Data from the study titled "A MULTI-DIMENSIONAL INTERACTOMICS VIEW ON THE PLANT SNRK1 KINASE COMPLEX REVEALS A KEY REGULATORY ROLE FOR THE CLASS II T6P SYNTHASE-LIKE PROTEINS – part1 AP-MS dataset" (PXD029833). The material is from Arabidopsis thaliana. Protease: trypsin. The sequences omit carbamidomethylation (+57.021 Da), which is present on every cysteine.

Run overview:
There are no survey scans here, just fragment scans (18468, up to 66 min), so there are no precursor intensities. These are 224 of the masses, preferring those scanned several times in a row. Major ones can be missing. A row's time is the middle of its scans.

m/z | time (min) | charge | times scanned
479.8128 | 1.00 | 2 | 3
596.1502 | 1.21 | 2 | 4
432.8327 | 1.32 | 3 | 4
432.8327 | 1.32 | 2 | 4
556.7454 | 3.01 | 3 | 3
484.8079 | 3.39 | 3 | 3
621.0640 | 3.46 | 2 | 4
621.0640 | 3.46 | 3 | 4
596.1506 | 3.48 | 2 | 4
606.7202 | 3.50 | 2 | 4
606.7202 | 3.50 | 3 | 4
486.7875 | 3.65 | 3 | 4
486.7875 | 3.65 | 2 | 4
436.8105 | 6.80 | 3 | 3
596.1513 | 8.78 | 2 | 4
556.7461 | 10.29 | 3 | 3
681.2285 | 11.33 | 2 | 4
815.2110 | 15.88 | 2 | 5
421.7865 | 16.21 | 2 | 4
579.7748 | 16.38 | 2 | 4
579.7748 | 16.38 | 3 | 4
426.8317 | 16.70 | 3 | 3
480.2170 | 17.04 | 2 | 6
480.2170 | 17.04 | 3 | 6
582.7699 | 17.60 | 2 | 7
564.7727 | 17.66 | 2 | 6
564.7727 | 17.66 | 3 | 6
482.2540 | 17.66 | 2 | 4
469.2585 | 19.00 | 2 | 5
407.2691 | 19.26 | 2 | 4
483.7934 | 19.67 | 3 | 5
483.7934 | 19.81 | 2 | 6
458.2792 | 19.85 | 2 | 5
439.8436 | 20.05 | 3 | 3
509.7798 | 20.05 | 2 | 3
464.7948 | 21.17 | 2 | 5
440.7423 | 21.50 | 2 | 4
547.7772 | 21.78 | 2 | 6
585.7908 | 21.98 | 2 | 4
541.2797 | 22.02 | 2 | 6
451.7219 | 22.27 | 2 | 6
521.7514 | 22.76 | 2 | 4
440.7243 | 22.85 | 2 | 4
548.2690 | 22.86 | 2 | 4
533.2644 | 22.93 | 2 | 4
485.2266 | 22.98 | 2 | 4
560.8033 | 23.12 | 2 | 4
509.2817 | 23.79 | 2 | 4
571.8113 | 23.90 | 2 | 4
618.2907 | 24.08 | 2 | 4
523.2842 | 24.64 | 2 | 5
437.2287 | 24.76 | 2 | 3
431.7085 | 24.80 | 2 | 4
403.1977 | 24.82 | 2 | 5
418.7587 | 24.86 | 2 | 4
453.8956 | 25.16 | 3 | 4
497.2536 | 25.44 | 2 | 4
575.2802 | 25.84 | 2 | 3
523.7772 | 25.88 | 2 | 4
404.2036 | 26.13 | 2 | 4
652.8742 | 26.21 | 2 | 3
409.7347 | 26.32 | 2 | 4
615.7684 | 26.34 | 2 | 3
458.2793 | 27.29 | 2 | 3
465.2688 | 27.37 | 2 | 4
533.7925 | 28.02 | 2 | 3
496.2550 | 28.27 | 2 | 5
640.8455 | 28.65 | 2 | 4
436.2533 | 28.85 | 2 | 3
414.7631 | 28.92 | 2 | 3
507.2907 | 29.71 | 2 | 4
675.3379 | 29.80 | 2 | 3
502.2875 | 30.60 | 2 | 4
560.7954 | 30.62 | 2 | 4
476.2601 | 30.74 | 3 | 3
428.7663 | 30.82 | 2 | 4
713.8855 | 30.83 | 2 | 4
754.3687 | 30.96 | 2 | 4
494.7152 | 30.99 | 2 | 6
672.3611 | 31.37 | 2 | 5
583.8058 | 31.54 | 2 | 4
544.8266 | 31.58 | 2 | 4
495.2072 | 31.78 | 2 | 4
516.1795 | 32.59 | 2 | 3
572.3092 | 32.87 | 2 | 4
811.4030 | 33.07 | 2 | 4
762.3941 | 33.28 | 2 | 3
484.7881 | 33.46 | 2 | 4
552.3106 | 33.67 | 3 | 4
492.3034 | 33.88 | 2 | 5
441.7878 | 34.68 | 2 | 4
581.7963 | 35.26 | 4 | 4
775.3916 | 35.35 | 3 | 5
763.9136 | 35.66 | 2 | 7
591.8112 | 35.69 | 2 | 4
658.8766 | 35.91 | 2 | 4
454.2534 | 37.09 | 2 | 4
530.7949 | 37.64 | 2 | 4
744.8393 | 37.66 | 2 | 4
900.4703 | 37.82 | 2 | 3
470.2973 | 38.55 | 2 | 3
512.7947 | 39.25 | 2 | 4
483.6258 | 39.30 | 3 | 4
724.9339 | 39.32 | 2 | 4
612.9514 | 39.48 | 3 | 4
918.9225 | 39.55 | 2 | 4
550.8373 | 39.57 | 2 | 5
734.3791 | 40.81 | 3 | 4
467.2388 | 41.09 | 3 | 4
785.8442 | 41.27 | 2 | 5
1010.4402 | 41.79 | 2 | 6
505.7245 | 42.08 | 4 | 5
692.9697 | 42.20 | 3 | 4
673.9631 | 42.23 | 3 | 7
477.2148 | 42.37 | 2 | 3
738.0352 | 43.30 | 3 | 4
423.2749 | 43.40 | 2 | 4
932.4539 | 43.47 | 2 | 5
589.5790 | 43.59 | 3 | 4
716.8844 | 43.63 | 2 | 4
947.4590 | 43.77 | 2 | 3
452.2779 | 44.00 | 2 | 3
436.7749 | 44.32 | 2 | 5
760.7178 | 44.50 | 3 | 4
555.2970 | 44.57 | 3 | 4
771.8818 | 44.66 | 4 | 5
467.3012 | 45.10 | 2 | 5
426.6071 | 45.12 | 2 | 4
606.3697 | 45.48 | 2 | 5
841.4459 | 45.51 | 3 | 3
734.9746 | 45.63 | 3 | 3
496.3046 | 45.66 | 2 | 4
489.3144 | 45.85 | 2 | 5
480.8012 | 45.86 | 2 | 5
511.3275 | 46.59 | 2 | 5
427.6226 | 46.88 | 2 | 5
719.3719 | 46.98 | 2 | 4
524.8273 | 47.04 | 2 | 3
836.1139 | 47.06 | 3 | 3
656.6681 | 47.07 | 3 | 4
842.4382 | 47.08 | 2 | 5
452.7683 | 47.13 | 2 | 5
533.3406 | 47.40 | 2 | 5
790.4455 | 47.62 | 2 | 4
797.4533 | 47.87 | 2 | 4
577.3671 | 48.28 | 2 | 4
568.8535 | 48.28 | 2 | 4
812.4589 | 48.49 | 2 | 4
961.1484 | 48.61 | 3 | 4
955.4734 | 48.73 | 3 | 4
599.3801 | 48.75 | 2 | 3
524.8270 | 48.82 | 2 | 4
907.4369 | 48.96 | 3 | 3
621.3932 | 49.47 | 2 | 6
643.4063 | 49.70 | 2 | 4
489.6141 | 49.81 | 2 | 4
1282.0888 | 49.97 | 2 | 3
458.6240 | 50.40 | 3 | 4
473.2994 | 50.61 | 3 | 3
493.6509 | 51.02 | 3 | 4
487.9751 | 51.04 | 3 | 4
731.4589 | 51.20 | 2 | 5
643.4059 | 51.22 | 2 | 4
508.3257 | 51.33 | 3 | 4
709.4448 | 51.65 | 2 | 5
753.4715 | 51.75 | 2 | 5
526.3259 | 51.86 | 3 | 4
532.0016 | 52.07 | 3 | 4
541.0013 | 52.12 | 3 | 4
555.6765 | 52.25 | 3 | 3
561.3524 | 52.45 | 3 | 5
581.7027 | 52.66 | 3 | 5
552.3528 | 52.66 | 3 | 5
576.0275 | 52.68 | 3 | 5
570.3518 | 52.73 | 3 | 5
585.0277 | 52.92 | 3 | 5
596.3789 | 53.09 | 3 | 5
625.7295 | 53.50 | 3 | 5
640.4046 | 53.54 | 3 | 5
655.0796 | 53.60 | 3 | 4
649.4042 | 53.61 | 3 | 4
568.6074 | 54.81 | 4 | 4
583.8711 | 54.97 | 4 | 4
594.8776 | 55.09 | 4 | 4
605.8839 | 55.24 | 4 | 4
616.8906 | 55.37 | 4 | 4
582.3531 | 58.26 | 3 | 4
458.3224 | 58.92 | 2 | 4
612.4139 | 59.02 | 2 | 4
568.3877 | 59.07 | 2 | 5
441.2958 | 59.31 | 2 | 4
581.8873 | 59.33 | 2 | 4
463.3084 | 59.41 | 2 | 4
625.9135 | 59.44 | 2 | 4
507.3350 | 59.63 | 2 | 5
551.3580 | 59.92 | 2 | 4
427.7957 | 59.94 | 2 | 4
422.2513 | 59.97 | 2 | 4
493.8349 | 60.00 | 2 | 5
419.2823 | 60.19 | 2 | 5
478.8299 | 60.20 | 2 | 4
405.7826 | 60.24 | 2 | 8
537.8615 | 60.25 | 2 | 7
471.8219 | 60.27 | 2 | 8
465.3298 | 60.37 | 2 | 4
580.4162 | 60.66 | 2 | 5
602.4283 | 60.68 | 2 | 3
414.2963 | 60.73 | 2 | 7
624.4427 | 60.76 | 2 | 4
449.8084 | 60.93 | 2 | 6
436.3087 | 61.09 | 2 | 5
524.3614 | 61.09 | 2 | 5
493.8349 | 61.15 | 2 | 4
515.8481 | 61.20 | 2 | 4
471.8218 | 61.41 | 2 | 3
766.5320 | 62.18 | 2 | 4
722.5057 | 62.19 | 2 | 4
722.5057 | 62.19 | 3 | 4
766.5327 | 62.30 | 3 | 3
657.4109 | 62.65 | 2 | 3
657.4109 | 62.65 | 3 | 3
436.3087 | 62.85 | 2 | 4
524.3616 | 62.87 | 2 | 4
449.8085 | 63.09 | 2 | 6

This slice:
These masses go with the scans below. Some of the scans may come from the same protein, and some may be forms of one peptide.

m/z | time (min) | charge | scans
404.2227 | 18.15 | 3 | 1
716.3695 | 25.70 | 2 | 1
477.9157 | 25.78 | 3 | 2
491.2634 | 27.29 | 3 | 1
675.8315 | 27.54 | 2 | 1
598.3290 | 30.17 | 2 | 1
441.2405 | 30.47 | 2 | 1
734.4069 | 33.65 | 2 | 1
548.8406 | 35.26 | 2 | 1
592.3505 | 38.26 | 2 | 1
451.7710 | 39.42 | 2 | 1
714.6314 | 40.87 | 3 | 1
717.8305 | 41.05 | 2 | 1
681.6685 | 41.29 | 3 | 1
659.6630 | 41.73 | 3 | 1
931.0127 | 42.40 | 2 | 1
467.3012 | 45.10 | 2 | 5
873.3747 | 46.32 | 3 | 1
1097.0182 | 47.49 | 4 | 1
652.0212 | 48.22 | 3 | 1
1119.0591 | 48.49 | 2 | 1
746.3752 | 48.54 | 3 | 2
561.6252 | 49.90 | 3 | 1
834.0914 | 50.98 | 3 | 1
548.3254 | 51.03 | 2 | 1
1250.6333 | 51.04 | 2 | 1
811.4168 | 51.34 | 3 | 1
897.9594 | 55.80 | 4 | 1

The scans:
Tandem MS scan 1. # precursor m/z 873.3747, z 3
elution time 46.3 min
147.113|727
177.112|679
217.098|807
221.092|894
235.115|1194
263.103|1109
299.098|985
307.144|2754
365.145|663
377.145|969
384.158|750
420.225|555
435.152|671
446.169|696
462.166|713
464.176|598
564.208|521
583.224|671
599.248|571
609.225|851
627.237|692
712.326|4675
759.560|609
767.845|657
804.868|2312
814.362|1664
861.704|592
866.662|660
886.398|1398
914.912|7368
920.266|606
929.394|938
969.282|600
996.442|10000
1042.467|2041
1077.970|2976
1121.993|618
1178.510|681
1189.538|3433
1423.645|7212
Labelled peaks: 147.113 [y1 +K], 307.144 [y2 +C], 420.225 [y3 +L], 814.362 [y6 +SCF], 1042.467 [y8 +LD], 1189.538 [y9 +F], 1423.645 [y11 +PH], 712.326 [y11^2+], 804.868 [y13^2+ +GQ], 886.398 [y14^2+ +Y], 914.912 [y15^2+ +G], 996.442 [y16^2+ +Y], 1077.970 [y17^2+ +Y], 1178.510 [y19^2+ +NS], 263.103 [b2 +FD], 377.145 [b3 +N], 464.176 [b4 +S], 627.237 [b5 +Y], 767.845 [y12-17^2+], 446.169 [b4-18], 609.225 [b5-18], 599.248 [a5], 221.092 [internal YG], 365.145 [internal NSY]
Peptide: FDNSYYGYGQPHFLDSCFLCK - very high, 99%
From: FCS-Like Zinc finger 2 (FLZ2, Q8VZM9)

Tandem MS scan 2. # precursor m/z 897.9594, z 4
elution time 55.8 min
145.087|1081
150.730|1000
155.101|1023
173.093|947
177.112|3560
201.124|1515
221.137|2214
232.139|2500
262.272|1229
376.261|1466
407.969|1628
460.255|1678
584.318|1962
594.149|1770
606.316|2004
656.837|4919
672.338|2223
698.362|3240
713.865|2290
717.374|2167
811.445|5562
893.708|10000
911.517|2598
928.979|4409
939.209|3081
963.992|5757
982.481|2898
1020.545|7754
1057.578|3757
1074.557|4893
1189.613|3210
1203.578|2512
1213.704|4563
Labelled peaks: 232.139 [y2 +GR], 460.255 [y4 +LD], 698.362 [y6 +TH], 811.445 [y7 +L], 1057.578 [y9 +FV], 982.481 [y17^2+], 1189.613 [y21^2+], 1074.557 [b9], 606.316 [b10^2+ +H], 656.837 [b11^2+ +T], 963.992 [b17^2+], 1020.545 [b18^2+ +L], 584.318 [y10-18^2+], 893.708 [parent-17^4+], 201.124 [internal LS]
Peptide: RKGEDLFVEHTLSLTEALCGFQFVLTHLDGR - high, 90%
From: Chaperone protein dnaJ 3 (ATJ3, Q94AW8)

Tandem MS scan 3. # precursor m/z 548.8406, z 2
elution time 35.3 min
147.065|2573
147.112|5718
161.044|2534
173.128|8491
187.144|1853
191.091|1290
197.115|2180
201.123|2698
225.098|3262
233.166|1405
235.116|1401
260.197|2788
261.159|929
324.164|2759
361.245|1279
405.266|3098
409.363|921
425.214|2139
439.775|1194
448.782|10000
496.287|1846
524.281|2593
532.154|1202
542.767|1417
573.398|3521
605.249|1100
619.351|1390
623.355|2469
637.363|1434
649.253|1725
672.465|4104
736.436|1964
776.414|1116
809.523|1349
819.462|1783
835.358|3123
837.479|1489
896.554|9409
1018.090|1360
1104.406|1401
Labelled peaks: 147.112 [y1 +K], 260.197 [y2 +L], 361.245 [y3 +T], 573.398 [y5 +VI], 672.465 [y6 +V], 809.523 [y7 +H], 405.266 [y7^2+], 896.554 [y8 +S], 448.782 [y8^2+], 201.123 [b2 +SI], 425.214 [b4 +SH], 524.281 [b5 +V], 623.355 [b6 +V], 736.436 [b7 +I], 837.479 [b8 +T], 439.775 [y8-18^2+], 173.128 [a2], 496.287 [a5], 225.098 [internal SH], 324.164 [internal SHV]
Peptide: SISHVVITLK - very high, 99%
From: RuvB-like protein 1 (RIN1, Q9FMR9)

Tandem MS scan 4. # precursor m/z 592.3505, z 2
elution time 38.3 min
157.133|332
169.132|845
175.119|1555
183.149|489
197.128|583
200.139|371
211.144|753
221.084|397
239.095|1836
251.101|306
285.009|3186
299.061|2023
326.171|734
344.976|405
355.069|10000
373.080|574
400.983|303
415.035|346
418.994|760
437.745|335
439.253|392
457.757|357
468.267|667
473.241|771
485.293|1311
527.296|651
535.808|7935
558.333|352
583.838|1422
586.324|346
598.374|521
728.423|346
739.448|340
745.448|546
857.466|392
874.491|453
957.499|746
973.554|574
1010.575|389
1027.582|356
Labelled peaks: 175.119 [y1 +R], 485.293 [y4 +PGR], 598.374 [y5 +L], 745.448 [y6 +F], 874.491 [y7 +E], 437.745 [y7^2+], 973.554 [y8 +V], 535.808 [y9^2+ +P], 211.144 [b2 +IP], 439.253 [b4 +VE], 586.324 [b5 +F], 468.267 [y4-17], 728.423 [y6-17], 857.466 [y7-17], 527.296 [y9-17^2+], 183.149 [a2], 583.838 [parent-17^2+], 169.132 [internal PV-28], 197.128 [internal PV], 326.171 [internal PVE], 473.241 [internal PVEF]
Peptide: IPVEFLPGRR - very high, 99%
From: Low temperature viability protein (C24_LOCUS15236, A0A5S9XJE9)

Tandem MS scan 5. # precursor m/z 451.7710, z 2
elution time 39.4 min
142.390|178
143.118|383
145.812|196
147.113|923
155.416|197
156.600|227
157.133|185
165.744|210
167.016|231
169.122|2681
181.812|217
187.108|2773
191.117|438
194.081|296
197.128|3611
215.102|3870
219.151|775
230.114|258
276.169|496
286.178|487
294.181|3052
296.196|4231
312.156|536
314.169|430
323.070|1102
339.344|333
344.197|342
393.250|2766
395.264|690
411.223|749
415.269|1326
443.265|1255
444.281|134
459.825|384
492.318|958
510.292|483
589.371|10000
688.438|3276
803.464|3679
Labelled peaks: 147.113 [y1 +K], 294.181 [y2 +F], 393.250 [y3 +V], 492.318 [y4 +V], 589.371 [y5 +P], 688.438 [y6 +V], 803.464 [y7 +D], 215.102 [b2 +VD], 314.169 [b3 +V], 411.223 [b4 +P], 510.292 [b5 +V], 276.169 [y2-18], 187.108 [a2], 286.178 [a3], 197.128 [internal VP], 296.196 [internal VPV], 312.156 [internal DVP], 395.264 [internal VPVV], 443.265 [internal PVVF]
Peptide: VDVPVVFK - very high, 99%
From: Ribosomal protein L25/Gln-tRNA synthetase, anti-codon-binding domain-containing protein (MUD21.12, Q9FKZ4)

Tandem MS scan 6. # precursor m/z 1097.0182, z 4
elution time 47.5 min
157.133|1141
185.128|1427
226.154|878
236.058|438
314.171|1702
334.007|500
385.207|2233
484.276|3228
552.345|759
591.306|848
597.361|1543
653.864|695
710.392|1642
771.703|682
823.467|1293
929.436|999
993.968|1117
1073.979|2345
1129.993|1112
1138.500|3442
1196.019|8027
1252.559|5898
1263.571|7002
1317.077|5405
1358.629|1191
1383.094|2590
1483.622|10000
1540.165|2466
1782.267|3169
Labelled peaks: 591.306 [y4], 929.436 [y15^2+], 993.968 [y16^2+ +E], 1073.979 [y17^2+ +C], 1138.500 [y18^2+ +E], 1196.019 [y19^2+ +D], 1252.559 [y20^2+ +I], 1317.077 [y21^2+ +E], 1483.622 [y24^2+ +SDM], 1540.165 [y25^2+ +L], 1782.267 [y30^2+], 1263.571 [y32^3+ +PK], 185.128 [b2 +AL], 314.171 [b3 +E], 385.207 [b4 +A], 484.276 [b5 +V], 597.361 [b6 +L], 653.864 [b13^2+], 1129.993 [y18-17^2+], 157.133 [a2], 226.154 [internal PK]
Peptide: ALEAVLPKPSTAQLSDMEIDECEETTLHDVNIEDEMRR - high, 90%
From: Chaperone protein dnaJ 3 (ATJ3, Q94AW8)

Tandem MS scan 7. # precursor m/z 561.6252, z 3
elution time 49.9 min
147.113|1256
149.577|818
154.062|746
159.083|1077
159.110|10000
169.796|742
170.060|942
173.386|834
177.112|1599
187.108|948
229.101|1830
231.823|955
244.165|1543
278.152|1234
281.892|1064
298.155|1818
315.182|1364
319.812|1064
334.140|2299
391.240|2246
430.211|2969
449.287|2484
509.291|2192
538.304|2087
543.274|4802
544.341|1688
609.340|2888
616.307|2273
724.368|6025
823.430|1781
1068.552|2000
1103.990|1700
Labelled peaks: 147.113 [y1 +K], 278.152 [y2 +M], 391.240 [y3 +L], 538.304 [y4 +F], 609.340 [y5 +A], 724.368 [y6 +D], 823.430 [y7 +V], 187.108 [b2 +SV], 616.307 [b5 +WKD], 159.110 [a2], 315.182 [internal WK], 334.140 [internal DAF]
Peptide: SVWKDPFVDAFLMK - very high, 99%
From: Small ribosomal subunit protein uS19m (RPS19, P39697)

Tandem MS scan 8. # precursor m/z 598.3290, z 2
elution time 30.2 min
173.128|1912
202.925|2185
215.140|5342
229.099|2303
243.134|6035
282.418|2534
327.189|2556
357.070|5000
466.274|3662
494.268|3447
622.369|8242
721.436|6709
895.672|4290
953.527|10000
Labelled peaks: 466.274 [y3 +YRK], 622.369 [y5 +GV], 721.436 [y6 +V], 953.527 [y8 +TM], 243.134 [b2 +LE], 215.140 [a2]
Peptide: LETMVGVYRK - high, 90%
From: Small ribosomal subunit protein eS7x (RPS7C, Q8LD03) (or a close relative)

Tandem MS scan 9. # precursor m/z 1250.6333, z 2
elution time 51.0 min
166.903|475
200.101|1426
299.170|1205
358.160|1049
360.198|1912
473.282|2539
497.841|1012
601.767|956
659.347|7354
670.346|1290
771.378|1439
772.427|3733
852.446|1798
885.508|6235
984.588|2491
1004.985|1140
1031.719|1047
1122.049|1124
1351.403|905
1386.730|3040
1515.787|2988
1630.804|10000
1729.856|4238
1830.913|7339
Labelled peaks: 360.198 [y3 +GQR], 473.282 [y4 +I], 659.347 [y6 +GE], 772.427 [y7 +L], 885.508 [y8 +L], 984.588 [y9 +V], 1386.730 [y12 +ECL], 1515.787 [y13 +E], 1630.804 [y14 +D], 1729.856 [y15 +V], 1830.913 [y16 +T], 200.101 [b2 +AQ], 299.170 [b3 +V], 670.346 [b6 +EEL], 771.378 [b7 +T], 852.446 [b8-18], 358.160 [internal VEE]
Peptide: AQVEELTVDEECLVLLGEIGQR - very high, 99%
From: RuvB-like protein 1 (RIN1, Q9FMR9)

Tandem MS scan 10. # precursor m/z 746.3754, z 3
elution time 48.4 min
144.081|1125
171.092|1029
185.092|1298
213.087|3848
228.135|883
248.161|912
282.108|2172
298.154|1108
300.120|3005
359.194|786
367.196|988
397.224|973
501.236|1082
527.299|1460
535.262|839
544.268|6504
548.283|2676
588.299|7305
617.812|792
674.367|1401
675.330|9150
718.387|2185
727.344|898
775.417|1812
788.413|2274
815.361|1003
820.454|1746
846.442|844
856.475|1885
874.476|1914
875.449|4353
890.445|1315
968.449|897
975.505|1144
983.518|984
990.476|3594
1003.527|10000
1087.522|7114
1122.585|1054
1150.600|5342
Labelled peaks: 248.161 [y2 +TK], 588.299 [y5 +PDQ], 675.330 [y6 +S], 788.413 [y7 +L], 875.449 [y8 +S], 990.476 [y9 +D], 1087.522 [y10 +P], 544.268 [y10^2+], 527.299 [b4], 674.367 [b5 +F], 775.417 [b6 +T], 874.476 [b7 +V], 1003.527 [b8 +E], 1150.600 [b9 +F], 359.194 [y3-17], 535.262 [y10-18^2+], 856.475 [b7-18], 185.092 [internal SP], 213.087 [internal PD], 282.108 [internal PDS-18], 300.120 [internal PDS]
Peptide: LYIHFTVEFPDSLSPDQTK - very high, 99%
From: Chaperone protein dnaJ 3 (ATJ3, Q94AW8)

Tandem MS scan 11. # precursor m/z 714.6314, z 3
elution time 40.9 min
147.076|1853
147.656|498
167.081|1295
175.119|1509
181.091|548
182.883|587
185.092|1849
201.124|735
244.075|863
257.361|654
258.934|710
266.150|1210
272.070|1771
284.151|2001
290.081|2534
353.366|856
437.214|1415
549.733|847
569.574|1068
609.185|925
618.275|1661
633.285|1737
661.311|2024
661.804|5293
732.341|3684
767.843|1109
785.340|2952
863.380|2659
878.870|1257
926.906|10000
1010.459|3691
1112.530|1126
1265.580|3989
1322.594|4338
Labelled peaks: 175.119 [y1 +R], 437.214 [y3 +FD], 661.311 [y5 +SH], 732.341 [y6 +A], 863.380 [y7 +M], 1010.459 [y8 +F], 1265.580 [y11 +PGT], 633.285 [y11^2+], 1322.594 [y12 +G], 661.804 [y12^2+], 785.340 [y14^2+ +SC], 926.906 [y17^2+ +PSV], 618.275 [y17^3+], 290.081 [b2 +EC], 272.070 [b2-18], 167.081 [internal PS-18], 185.092 [internal PS]
Peptide: ECPSVSCGPGTFMASHFDR - very high, 99%
From: Ubiquitin-ribosomal protein eS31z fusion protein (RPS27AA, P59271)

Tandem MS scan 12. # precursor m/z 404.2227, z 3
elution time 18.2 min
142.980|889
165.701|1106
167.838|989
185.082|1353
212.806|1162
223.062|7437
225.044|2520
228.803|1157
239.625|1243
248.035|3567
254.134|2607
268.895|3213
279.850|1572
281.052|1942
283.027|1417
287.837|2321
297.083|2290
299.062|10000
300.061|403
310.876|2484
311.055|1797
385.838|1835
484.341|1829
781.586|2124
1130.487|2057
Labelled peaks: no ion series assigned
Peptide: unassigned

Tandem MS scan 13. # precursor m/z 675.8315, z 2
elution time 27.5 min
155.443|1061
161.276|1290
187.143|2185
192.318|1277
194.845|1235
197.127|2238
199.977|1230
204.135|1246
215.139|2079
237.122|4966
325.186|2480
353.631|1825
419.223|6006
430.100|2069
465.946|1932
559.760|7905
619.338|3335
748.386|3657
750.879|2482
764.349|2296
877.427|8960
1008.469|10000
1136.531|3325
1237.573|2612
Labelled peaks: 204.135 [y2 +GK], 419.223 [y4 +SQ], 619.338 [y6 +SI], 748.386 [y7 +E], 877.427 [y8 +E], 1008.469 [y9 +M], 1136.531 [y10 +Q], 1237.573 [y11 +T], 215.139 [b2 +IT], 559.760 [y10-18^2+], 197.127 [b2-18], 325.186 [b3-18], 187.143 [a2]
Peptide: ITQMEESISQGK - very high, 99%
From: hypothetical protein (At1g27090, A0A178W3A8)

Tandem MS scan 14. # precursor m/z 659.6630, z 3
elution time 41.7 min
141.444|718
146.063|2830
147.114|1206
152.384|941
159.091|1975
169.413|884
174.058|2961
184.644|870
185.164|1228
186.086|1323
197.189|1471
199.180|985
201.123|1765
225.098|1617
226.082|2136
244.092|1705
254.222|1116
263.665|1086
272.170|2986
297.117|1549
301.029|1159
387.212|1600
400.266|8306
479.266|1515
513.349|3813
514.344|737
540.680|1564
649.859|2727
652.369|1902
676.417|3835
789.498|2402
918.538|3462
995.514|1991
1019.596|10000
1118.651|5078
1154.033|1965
Labelled peaks: 147.114 [y1 +K], 400.266 [y3 +PR], 513.349 [y4 +I], 676.417 [y5 +Y], 789.498 [y6 +L], 918.538 [y7 +E], 1019.596 [y8 +T], 1118.651 [y9 +V], 652.369 [y11^2+ +GQ], 174.058 [b1 +[+42.0106]-M], 146.063 [a1], 186.086 [internal GQ], 201.123 [internal VT], 226.082 [internal NE-18], 244.092 [internal NE]
Peptide: [+42.0106]-MQNEEGQVTELYIPRK - very high, 99%
From: Small ribosomal subunit protein eS21y (RPS21C, Q3E902)

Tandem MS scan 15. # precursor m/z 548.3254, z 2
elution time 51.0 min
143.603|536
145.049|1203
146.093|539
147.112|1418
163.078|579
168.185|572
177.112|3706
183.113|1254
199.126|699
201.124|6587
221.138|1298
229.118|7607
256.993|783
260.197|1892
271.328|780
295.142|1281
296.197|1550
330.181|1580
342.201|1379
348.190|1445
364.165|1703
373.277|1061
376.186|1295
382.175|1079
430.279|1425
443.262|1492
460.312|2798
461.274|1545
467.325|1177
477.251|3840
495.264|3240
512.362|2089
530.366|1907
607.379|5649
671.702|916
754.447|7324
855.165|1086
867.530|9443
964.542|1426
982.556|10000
Labelled peaks: 147.112 [y1 +K], 260.197 [y2 +I], 373.277 [y3 +L], 460.312 [y4 +S], 607.379 [y5 +F], 754.447 [y6 +F], 867.530 [y7 +L], 982.556 [y8 +D], 229.118 [b2 +ID], 342.201 [b3 +L], 964.542 [y8-18], 201.124 [a2], 295.142 [internal FF], 330.181 [internal FSL-18], 348.190 [internal FSL], 364.165 [internal FFS-18], 376.186 [internal DLF], 382.175 [internal FFS], 461.274 [internal FSLI]
Peptide: IDLFFSLIK - very high, 99%
From: Large ribosomal subunit protein P2v (RPP2E, Q9LUK2)

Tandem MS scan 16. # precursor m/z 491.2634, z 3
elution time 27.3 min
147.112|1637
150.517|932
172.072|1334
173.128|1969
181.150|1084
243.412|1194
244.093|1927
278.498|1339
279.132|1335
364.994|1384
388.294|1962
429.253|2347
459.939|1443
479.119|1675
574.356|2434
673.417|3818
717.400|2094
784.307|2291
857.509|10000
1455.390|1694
Labelled peaks: 147.112 [y1 +K], 388.294 [y3 +LK], 574.356 [y5 +AD], 673.417 [y6 +V], 857.509 [y8 +PS], 429.253 [y8^2+], 173.128 [a2], 172.072 [internal GN], 244.093 [internal NE]
Peptide: LSGNENPSVADLKK - high, 90%
From: Large ribosomal subunit protein P2v (RPP2E, Q9LUK2)

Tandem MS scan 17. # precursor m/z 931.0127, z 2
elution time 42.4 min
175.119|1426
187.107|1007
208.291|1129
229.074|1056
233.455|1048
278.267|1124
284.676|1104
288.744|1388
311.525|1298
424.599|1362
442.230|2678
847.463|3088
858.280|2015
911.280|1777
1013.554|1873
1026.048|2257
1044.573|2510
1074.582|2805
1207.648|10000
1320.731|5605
Labelled peaks: 175.119 [y1 +R], 1044.573 [y10], 1207.648 [y11 +Y], 1320.731 [y12 +I], 442.230 [b5]
Peptide: VAVGDVIYIEANSGAVKR - high, 90%
From: RuvB-like protein 1 (RIN1, Q9FMR9)

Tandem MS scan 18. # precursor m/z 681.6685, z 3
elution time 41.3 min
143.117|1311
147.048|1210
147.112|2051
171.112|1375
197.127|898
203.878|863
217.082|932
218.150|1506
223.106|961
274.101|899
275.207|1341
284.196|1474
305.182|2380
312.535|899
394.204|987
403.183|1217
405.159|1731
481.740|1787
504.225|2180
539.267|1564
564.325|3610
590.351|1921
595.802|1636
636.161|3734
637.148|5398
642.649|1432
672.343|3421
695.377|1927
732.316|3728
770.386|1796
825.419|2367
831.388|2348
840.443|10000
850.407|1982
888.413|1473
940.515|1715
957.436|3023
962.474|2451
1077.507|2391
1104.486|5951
Labelled peaks: 147.112 [y1 +K], 275.207 [y2 +K], 590.351 [y5 +SEV], 840.443 [y7 +YS], 770.386 [y14^2+], 850.407 [y15^2+ +C], 197.127 [b2 +VP], 504.225 [b4 +FC], 732.316 [b6 +PM], 831.388 [b7 +V], 888.413 [b8 +G], 1104.486 [b10 +SE], 957.436 [b9-18], 217.082 [internal SE], 274.101 [internal GSE], 403.183 [internal SSEV], 405.159 [internal PFC]
Peptide: VPFCPMVGSEVYSSEVKK - very high, 99%
From: RuvB-like protein 1 (RIN1, Q9FMR9)
Probably co-isolated: GLINHMLFESAK, 2+, precursor 680.36. Ions: 171.112 [b2], 218.150 [y2], 284.196 [b3], 305.182 [y3], 825.419 [y7], 962.474 [y8]

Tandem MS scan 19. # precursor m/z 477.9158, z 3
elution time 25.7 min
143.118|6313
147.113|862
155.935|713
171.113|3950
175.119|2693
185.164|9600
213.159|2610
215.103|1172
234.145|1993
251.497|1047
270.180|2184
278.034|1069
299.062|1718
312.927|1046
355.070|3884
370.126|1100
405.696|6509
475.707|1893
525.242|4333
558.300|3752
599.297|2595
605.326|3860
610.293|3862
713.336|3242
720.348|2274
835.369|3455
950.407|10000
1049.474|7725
Labelled peaks: 147.113 [y1 +K], 234.145 [y2 +S], 605.326 [y6], 720.348 [y7 +D], 835.369 [y8 +D], 950.407 [y9 +D], 475.707 [y9^2+], 1049.474 [y10 +V], 525.242 [y10^2+], 610.293 [y12^2+ +GI], 213.159 [b2 +LV], 270.180 [b3 +G], 185.164 [a2], 143.118 [internal GI-28], 171.113 [internal GI], 215.103 [internal VD]
Peptide: LVGIVDDDGGKESK - very high, 99%
From: SART-1 family protein DOT2 (DOT2, Q9LFE0)

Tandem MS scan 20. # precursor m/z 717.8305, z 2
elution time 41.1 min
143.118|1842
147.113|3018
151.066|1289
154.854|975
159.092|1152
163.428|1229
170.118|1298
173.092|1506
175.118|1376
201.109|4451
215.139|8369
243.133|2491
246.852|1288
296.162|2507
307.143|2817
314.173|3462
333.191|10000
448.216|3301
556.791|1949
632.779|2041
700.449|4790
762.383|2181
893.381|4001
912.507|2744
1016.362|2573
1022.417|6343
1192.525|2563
Labelled peaks: 147.113 [y1 +K], 333.191 [y2 +W], 448.216 [y3 +N[+0.9840]], 893.381 [y7], 1022.417 [y8 +E], 1192.525 [y10 +AV], 243.133 [b2 +EI], 314.173 [b3 +A], 296.162 [b3-18], 215.139 [a2], 159.092 [Imm-W]
Peptide: EIAVEGSWDN[+0.9840]WK - very high, 99%
From: SNF1-related protein kinase regulatory subunit beta-2 (KINB2, Q9SCY5)

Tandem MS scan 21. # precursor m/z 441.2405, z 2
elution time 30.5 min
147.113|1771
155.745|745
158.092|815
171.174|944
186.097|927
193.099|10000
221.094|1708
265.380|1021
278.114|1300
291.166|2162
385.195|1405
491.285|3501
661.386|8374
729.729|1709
Labelled peaks: 147.113 [y1 +K], 291.166 [y3 +SG], 491.285 [y5 +SI], 661.386 [y7 +GL], 221.094 [b2 +GY], 278.114 [b3 +G], 193.099 [a2]
Peptide: GYGLSISGK - very high, 99%
From: Monofunctional riboflavin biosynthesis protein RIBA 2, chloroplastic (RIBA2, Q6NLQ7)

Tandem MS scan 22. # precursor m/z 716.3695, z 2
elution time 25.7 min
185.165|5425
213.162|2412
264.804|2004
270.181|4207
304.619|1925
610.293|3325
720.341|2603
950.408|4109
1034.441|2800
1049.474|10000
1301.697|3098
The same neutral mass as scan 19, in a different charge state and at about the same time. Recurring here: that scan's b2, b3, y9, y10 and y12^2+.
Labelled peaks: 950.408 [y9], 1049.474 [y10 +V], 610.293 [y12^2+ +GI], 213.162 [b2 +LV], 270.181 [b3 +G], 185.165 [a2]
Peptide: LVGIVDDDGGKESK - high, 90%
From: SART-1 family protein DOT2 (DOT2, Q9LFE0)

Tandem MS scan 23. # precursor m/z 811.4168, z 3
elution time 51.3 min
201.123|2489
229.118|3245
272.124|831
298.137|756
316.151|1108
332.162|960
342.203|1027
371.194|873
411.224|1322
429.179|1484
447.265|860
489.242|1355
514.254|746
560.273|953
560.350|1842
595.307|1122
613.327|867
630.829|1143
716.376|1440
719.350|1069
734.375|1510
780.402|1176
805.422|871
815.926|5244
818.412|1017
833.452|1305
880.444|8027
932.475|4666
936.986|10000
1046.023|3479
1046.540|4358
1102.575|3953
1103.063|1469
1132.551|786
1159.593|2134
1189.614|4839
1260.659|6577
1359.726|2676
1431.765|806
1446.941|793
Labelled peaks: 447.265 [y4], 560.350 [y5 +L], 932.475 [y9], 1102.575 [y11 +GL], 1189.614 [y12 +S], 595.307 [y12^2+], 1260.659 [y13 +A], 630.829 [y13^2+], 1359.726 [y14 +V], 780.402 [y16^2+ +EA], 815.926 [y17^2+ +A], 880.444 [y18^2+ +E], 936.986 [y19^2+ +L], 1046.023 [y21^2+ +SM], 229.118 [b2 +LD], 342.203 [b3 +L], 560.273 [b5 +SM], 411.224 [b4-18], 201.123 [a2], 805.422 [parent-18^3+], 272.124 [internal AEA], 298.137 [internal DLS-18], 316.151 [internal DLS], 332.162 [internal LSM], 371.194 [internal AEAV]
Peptide: LDLSMLEAEAVASGLGAEDLGSRK - very high, 99%
From: SART-1 family protein DOT2 (DOT2, Q9LFE0)

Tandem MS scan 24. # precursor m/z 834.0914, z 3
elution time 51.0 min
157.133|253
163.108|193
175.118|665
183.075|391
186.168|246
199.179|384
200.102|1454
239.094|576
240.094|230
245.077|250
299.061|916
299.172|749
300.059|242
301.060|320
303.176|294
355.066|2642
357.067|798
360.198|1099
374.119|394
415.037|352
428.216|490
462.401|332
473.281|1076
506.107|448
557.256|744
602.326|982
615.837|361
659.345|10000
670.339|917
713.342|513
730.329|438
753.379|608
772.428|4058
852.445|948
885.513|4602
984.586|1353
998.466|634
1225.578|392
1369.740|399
The same neutral mass as scan 9, in a different charge state and at about the same time. The peaks in common include scan 9's b3, b6, y3, y4, y6, y7, y8 and y9.
Labelled peaks: 175.118 [y1 +R], 303.176 [y2 +Q], 360.198 [y3 +G], 473.281 [y4 +I], 602.326 [y5 +E], 659.345 [y6 +G], 772.428 [y7 +L], 885.513 [y8 +L], 984.586 [y9 +V], 200.102 [b2 +AQ], 299.172 [b3 +V], 428.216 [b4 +E], 557.256 [b5 +E], 670.339 [b6 +L], 183.075 [b2-17], 753.379 [b7-18], 852.445 [b8-18], 245.077 [internal DE], 374.119 [internal DEE]
Peptide: AQVEELTVDEECLVLLGEIGQR - very high, 99%
From: RuvB-like protein 1 (RIN1, Q9FMR9)

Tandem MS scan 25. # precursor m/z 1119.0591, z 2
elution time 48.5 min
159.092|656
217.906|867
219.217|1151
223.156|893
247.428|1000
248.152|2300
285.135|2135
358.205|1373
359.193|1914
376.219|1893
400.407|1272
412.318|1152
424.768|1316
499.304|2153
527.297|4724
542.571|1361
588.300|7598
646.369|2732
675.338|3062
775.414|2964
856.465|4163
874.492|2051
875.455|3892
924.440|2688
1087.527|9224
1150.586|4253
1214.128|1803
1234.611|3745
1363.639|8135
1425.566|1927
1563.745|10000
The same neutral mass as scan 10, at another charge and at about the same time. Shared peaks include scan 10's b4, b6, b7, b9, y5, y6, y8 and y10.
Labelled peaks: 376.219 [y3 +QTK], 588.300 [y5 +PD], 675.338 [y6 +S], 875.455 [y8 +SL], 1087.527 [y10 +PD], 1234.611 [y11 +F], 1363.639 [y12 +E], 1563.745 [y14 +TV], 924.440 [y16^2+ +HF], 527.297 [b4], 775.414 [b6 +FT], 874.492 [b7 +V], 1150.586 [b9 +EF], 358.205 [y3-18], 359.193 [y3-17], 856.465 [b7-18], 499.304 [a4], 285.135 [internal HF]
Peptide: LYIHFTVEFPDSLSPDQTK - very high, 99%
From: Chaperone protein dnaJ 3 (ATJ3, Q94AW8)

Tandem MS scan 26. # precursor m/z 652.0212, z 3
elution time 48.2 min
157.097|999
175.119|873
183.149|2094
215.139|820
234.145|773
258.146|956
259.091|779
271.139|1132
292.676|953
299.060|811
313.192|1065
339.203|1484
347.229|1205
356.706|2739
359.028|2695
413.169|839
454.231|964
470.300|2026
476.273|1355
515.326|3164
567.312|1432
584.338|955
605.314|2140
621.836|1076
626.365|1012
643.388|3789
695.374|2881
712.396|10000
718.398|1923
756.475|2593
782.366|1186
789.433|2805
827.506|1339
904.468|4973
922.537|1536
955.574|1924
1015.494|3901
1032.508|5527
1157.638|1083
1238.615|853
Labelled peaks: 234.145 [y2 +SK], 347.229 [y3 +L], 476.273 [y4 +E], 605.314 [y5 +E], 718.398 [y6 +L], 789.433 [y7 +A], 904.468 [y8 +D], 1032.508 [y9 +Q], 621.836 [y11^2+ +PL], 258.146 [b2 +KE], 470.300 [b4 +VI], 584.338 [b5 +N], 292.676 [b5^2+], 712.396 [b6 +Q], 356.706 [b6^2+], 922.537 [b8 +PL], 1015.494 [y9-17], 339.203 [b3-18], 567.312 [b5-17], 695.374 [b6-17], 259.091 [internal EE], 454.231 [internal PLQD]
Peptide: KEVINQPLQDALEELSK - very high, 99%
From: DNA-directed RNA polymerases IV and V subunit 4 (NRPD4, Q6DBA5)

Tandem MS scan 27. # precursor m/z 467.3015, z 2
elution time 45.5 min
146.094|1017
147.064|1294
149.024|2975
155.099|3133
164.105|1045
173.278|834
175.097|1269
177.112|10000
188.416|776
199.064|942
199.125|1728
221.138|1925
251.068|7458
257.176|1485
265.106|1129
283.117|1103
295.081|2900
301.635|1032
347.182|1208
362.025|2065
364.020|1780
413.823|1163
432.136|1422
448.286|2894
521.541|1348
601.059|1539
Labelled peaks: no ion series assigned
Peptide: no confident match

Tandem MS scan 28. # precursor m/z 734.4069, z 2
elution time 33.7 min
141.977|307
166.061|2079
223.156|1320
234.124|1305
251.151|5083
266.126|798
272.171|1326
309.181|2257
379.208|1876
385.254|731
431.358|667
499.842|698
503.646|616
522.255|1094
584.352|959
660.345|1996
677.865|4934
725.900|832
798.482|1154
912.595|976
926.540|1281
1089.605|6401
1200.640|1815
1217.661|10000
Labelled peaks: 272.171 [y2 +PR], 385.254 [y3 +I], 584.352 [y5 +QA], 798.482 [y7 +TI], 926.540 [y8 +Q], 1089.605 [y9 +Y], 1217.661 [y10 +Q], 677.865 [y11^2+ +H], 251.151 [b2 +IH], 379.208 [b3 +Q], 1200.640 [y10-17], 223.156 [a2], 725.900 [parent-17^2+], 266.126 [internal HQ]
Peptide: IHQYQTIQAIPR - very high, 99%
From: Ribosomal protein L25/Gln-tRNA synthetase, anti-codon-binding domain-containing protein (MUD21.12, Q9FKZ4)

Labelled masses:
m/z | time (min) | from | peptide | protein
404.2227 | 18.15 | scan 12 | unlabelled | -
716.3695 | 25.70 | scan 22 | LVGIVDDDGGKESK | DOT2
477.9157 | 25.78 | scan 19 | LVGIVDDDGGKESK | DOT2
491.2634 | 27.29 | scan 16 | LSGNENPSVADLKK | RPP2E
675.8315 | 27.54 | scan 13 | ITQMEESISQGK | hypothetical protein (A0A178W3A8)
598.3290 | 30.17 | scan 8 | LETMVGVYRK | RPS7C (or a close relative)
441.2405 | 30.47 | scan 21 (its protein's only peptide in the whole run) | GYGLSISGK | RIBA2 (rests on one peptide)
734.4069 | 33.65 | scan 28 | IHQYQTIQAIPR | MUD21.12
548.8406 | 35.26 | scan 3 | SISHVVITLK | RIN1
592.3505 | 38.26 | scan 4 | IPVEFLPGRR | Low temperature viability protein (A0A5S9XJE9)
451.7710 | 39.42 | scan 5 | VDVPVVFK | MUD21.12
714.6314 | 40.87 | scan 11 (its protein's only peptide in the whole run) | ECPSVSCGPGTFMASHFDR | RPS27AA (rests on one peptide)
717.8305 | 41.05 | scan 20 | EIAVEGSWDN[+0.9840]WK | KINB2
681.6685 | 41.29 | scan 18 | VPFCPMVGSEVYSSEVKK | RIN1
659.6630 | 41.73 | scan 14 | [+42.0106]-MQNEEGQVTELYIPRK | RPS21C
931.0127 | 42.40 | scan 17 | VAVGDVIYIEANSGAVKR | RIN1
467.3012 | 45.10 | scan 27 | likely an ethoxylated polymer, in a series with steps of C2H4O | -
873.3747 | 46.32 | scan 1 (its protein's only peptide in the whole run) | FDNSYYGYGQPHFLDSCFLCK | FLZ2 (rests on one peptide)
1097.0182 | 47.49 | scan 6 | ALEAVLPKPSTAQLSDMEIDECEETTLHDVNIEDEMRR | ATJ3
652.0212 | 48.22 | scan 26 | KEVINQPLQDALEELSK | NRPD4
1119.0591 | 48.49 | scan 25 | LYIHFTVEFPDSLSPDQTK | ATJ3
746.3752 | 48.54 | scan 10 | LYIHFTVEFPDSLSPDQTK | ATJ3
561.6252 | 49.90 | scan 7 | SVWKDPFVDAFLMK | RPS19
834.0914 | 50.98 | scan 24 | AQVEELTVDEECLVLLGEIGQR | RIN1
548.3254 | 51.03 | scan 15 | IDLFFSLIK | RPP2E
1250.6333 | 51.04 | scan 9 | AQVEELTVDEECLVLLGEIGQR | RIN1
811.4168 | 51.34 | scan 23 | LDLSMLEAEAVASGLGAEDLGSRK | DOT2
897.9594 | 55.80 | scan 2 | RKGEDLFVEHTLSLTEALCGFQFVLTHLDGR | ATJ3

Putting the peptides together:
- Scans 2, 6, 10 and 25: 3 peptides of Chaperone protein dnaJ 3 (ATJ3, Q94AW8). These scans cover residues 267-297 and 334-390 of its 420 residues.
- Scans 3, 9, 17, 18 and 24: 4 peptides of RuvB-like protein 1 (RIN1, Q9FMR9). These scans cover residues 94-111, 156-165, 188-205 and 381-402 of its 458 residues.
- Scans 5 and 28: 2 peptides of Ribosomal protein L25/Gln-tRNA synthetase, anti-codon-binding domain-containing protein (MUD21.12, Q9FKZ4). These scans cover residues 30-41 and 156-163 of its 249 residues.
- Scans 15 and 16: 2 peptides of Large ribosomal subunit protein P2v (RPP2E, Q9LUK2). These scans cover residues 12-25 and 39-47 of its 114 residues.
- Scans 19, 22 and 23: 2 peptides of SART-1 family protein DOT2 (DOT2, Q9LFE0). These scans cover residues 407-430 and 658-671 of its 820 residues.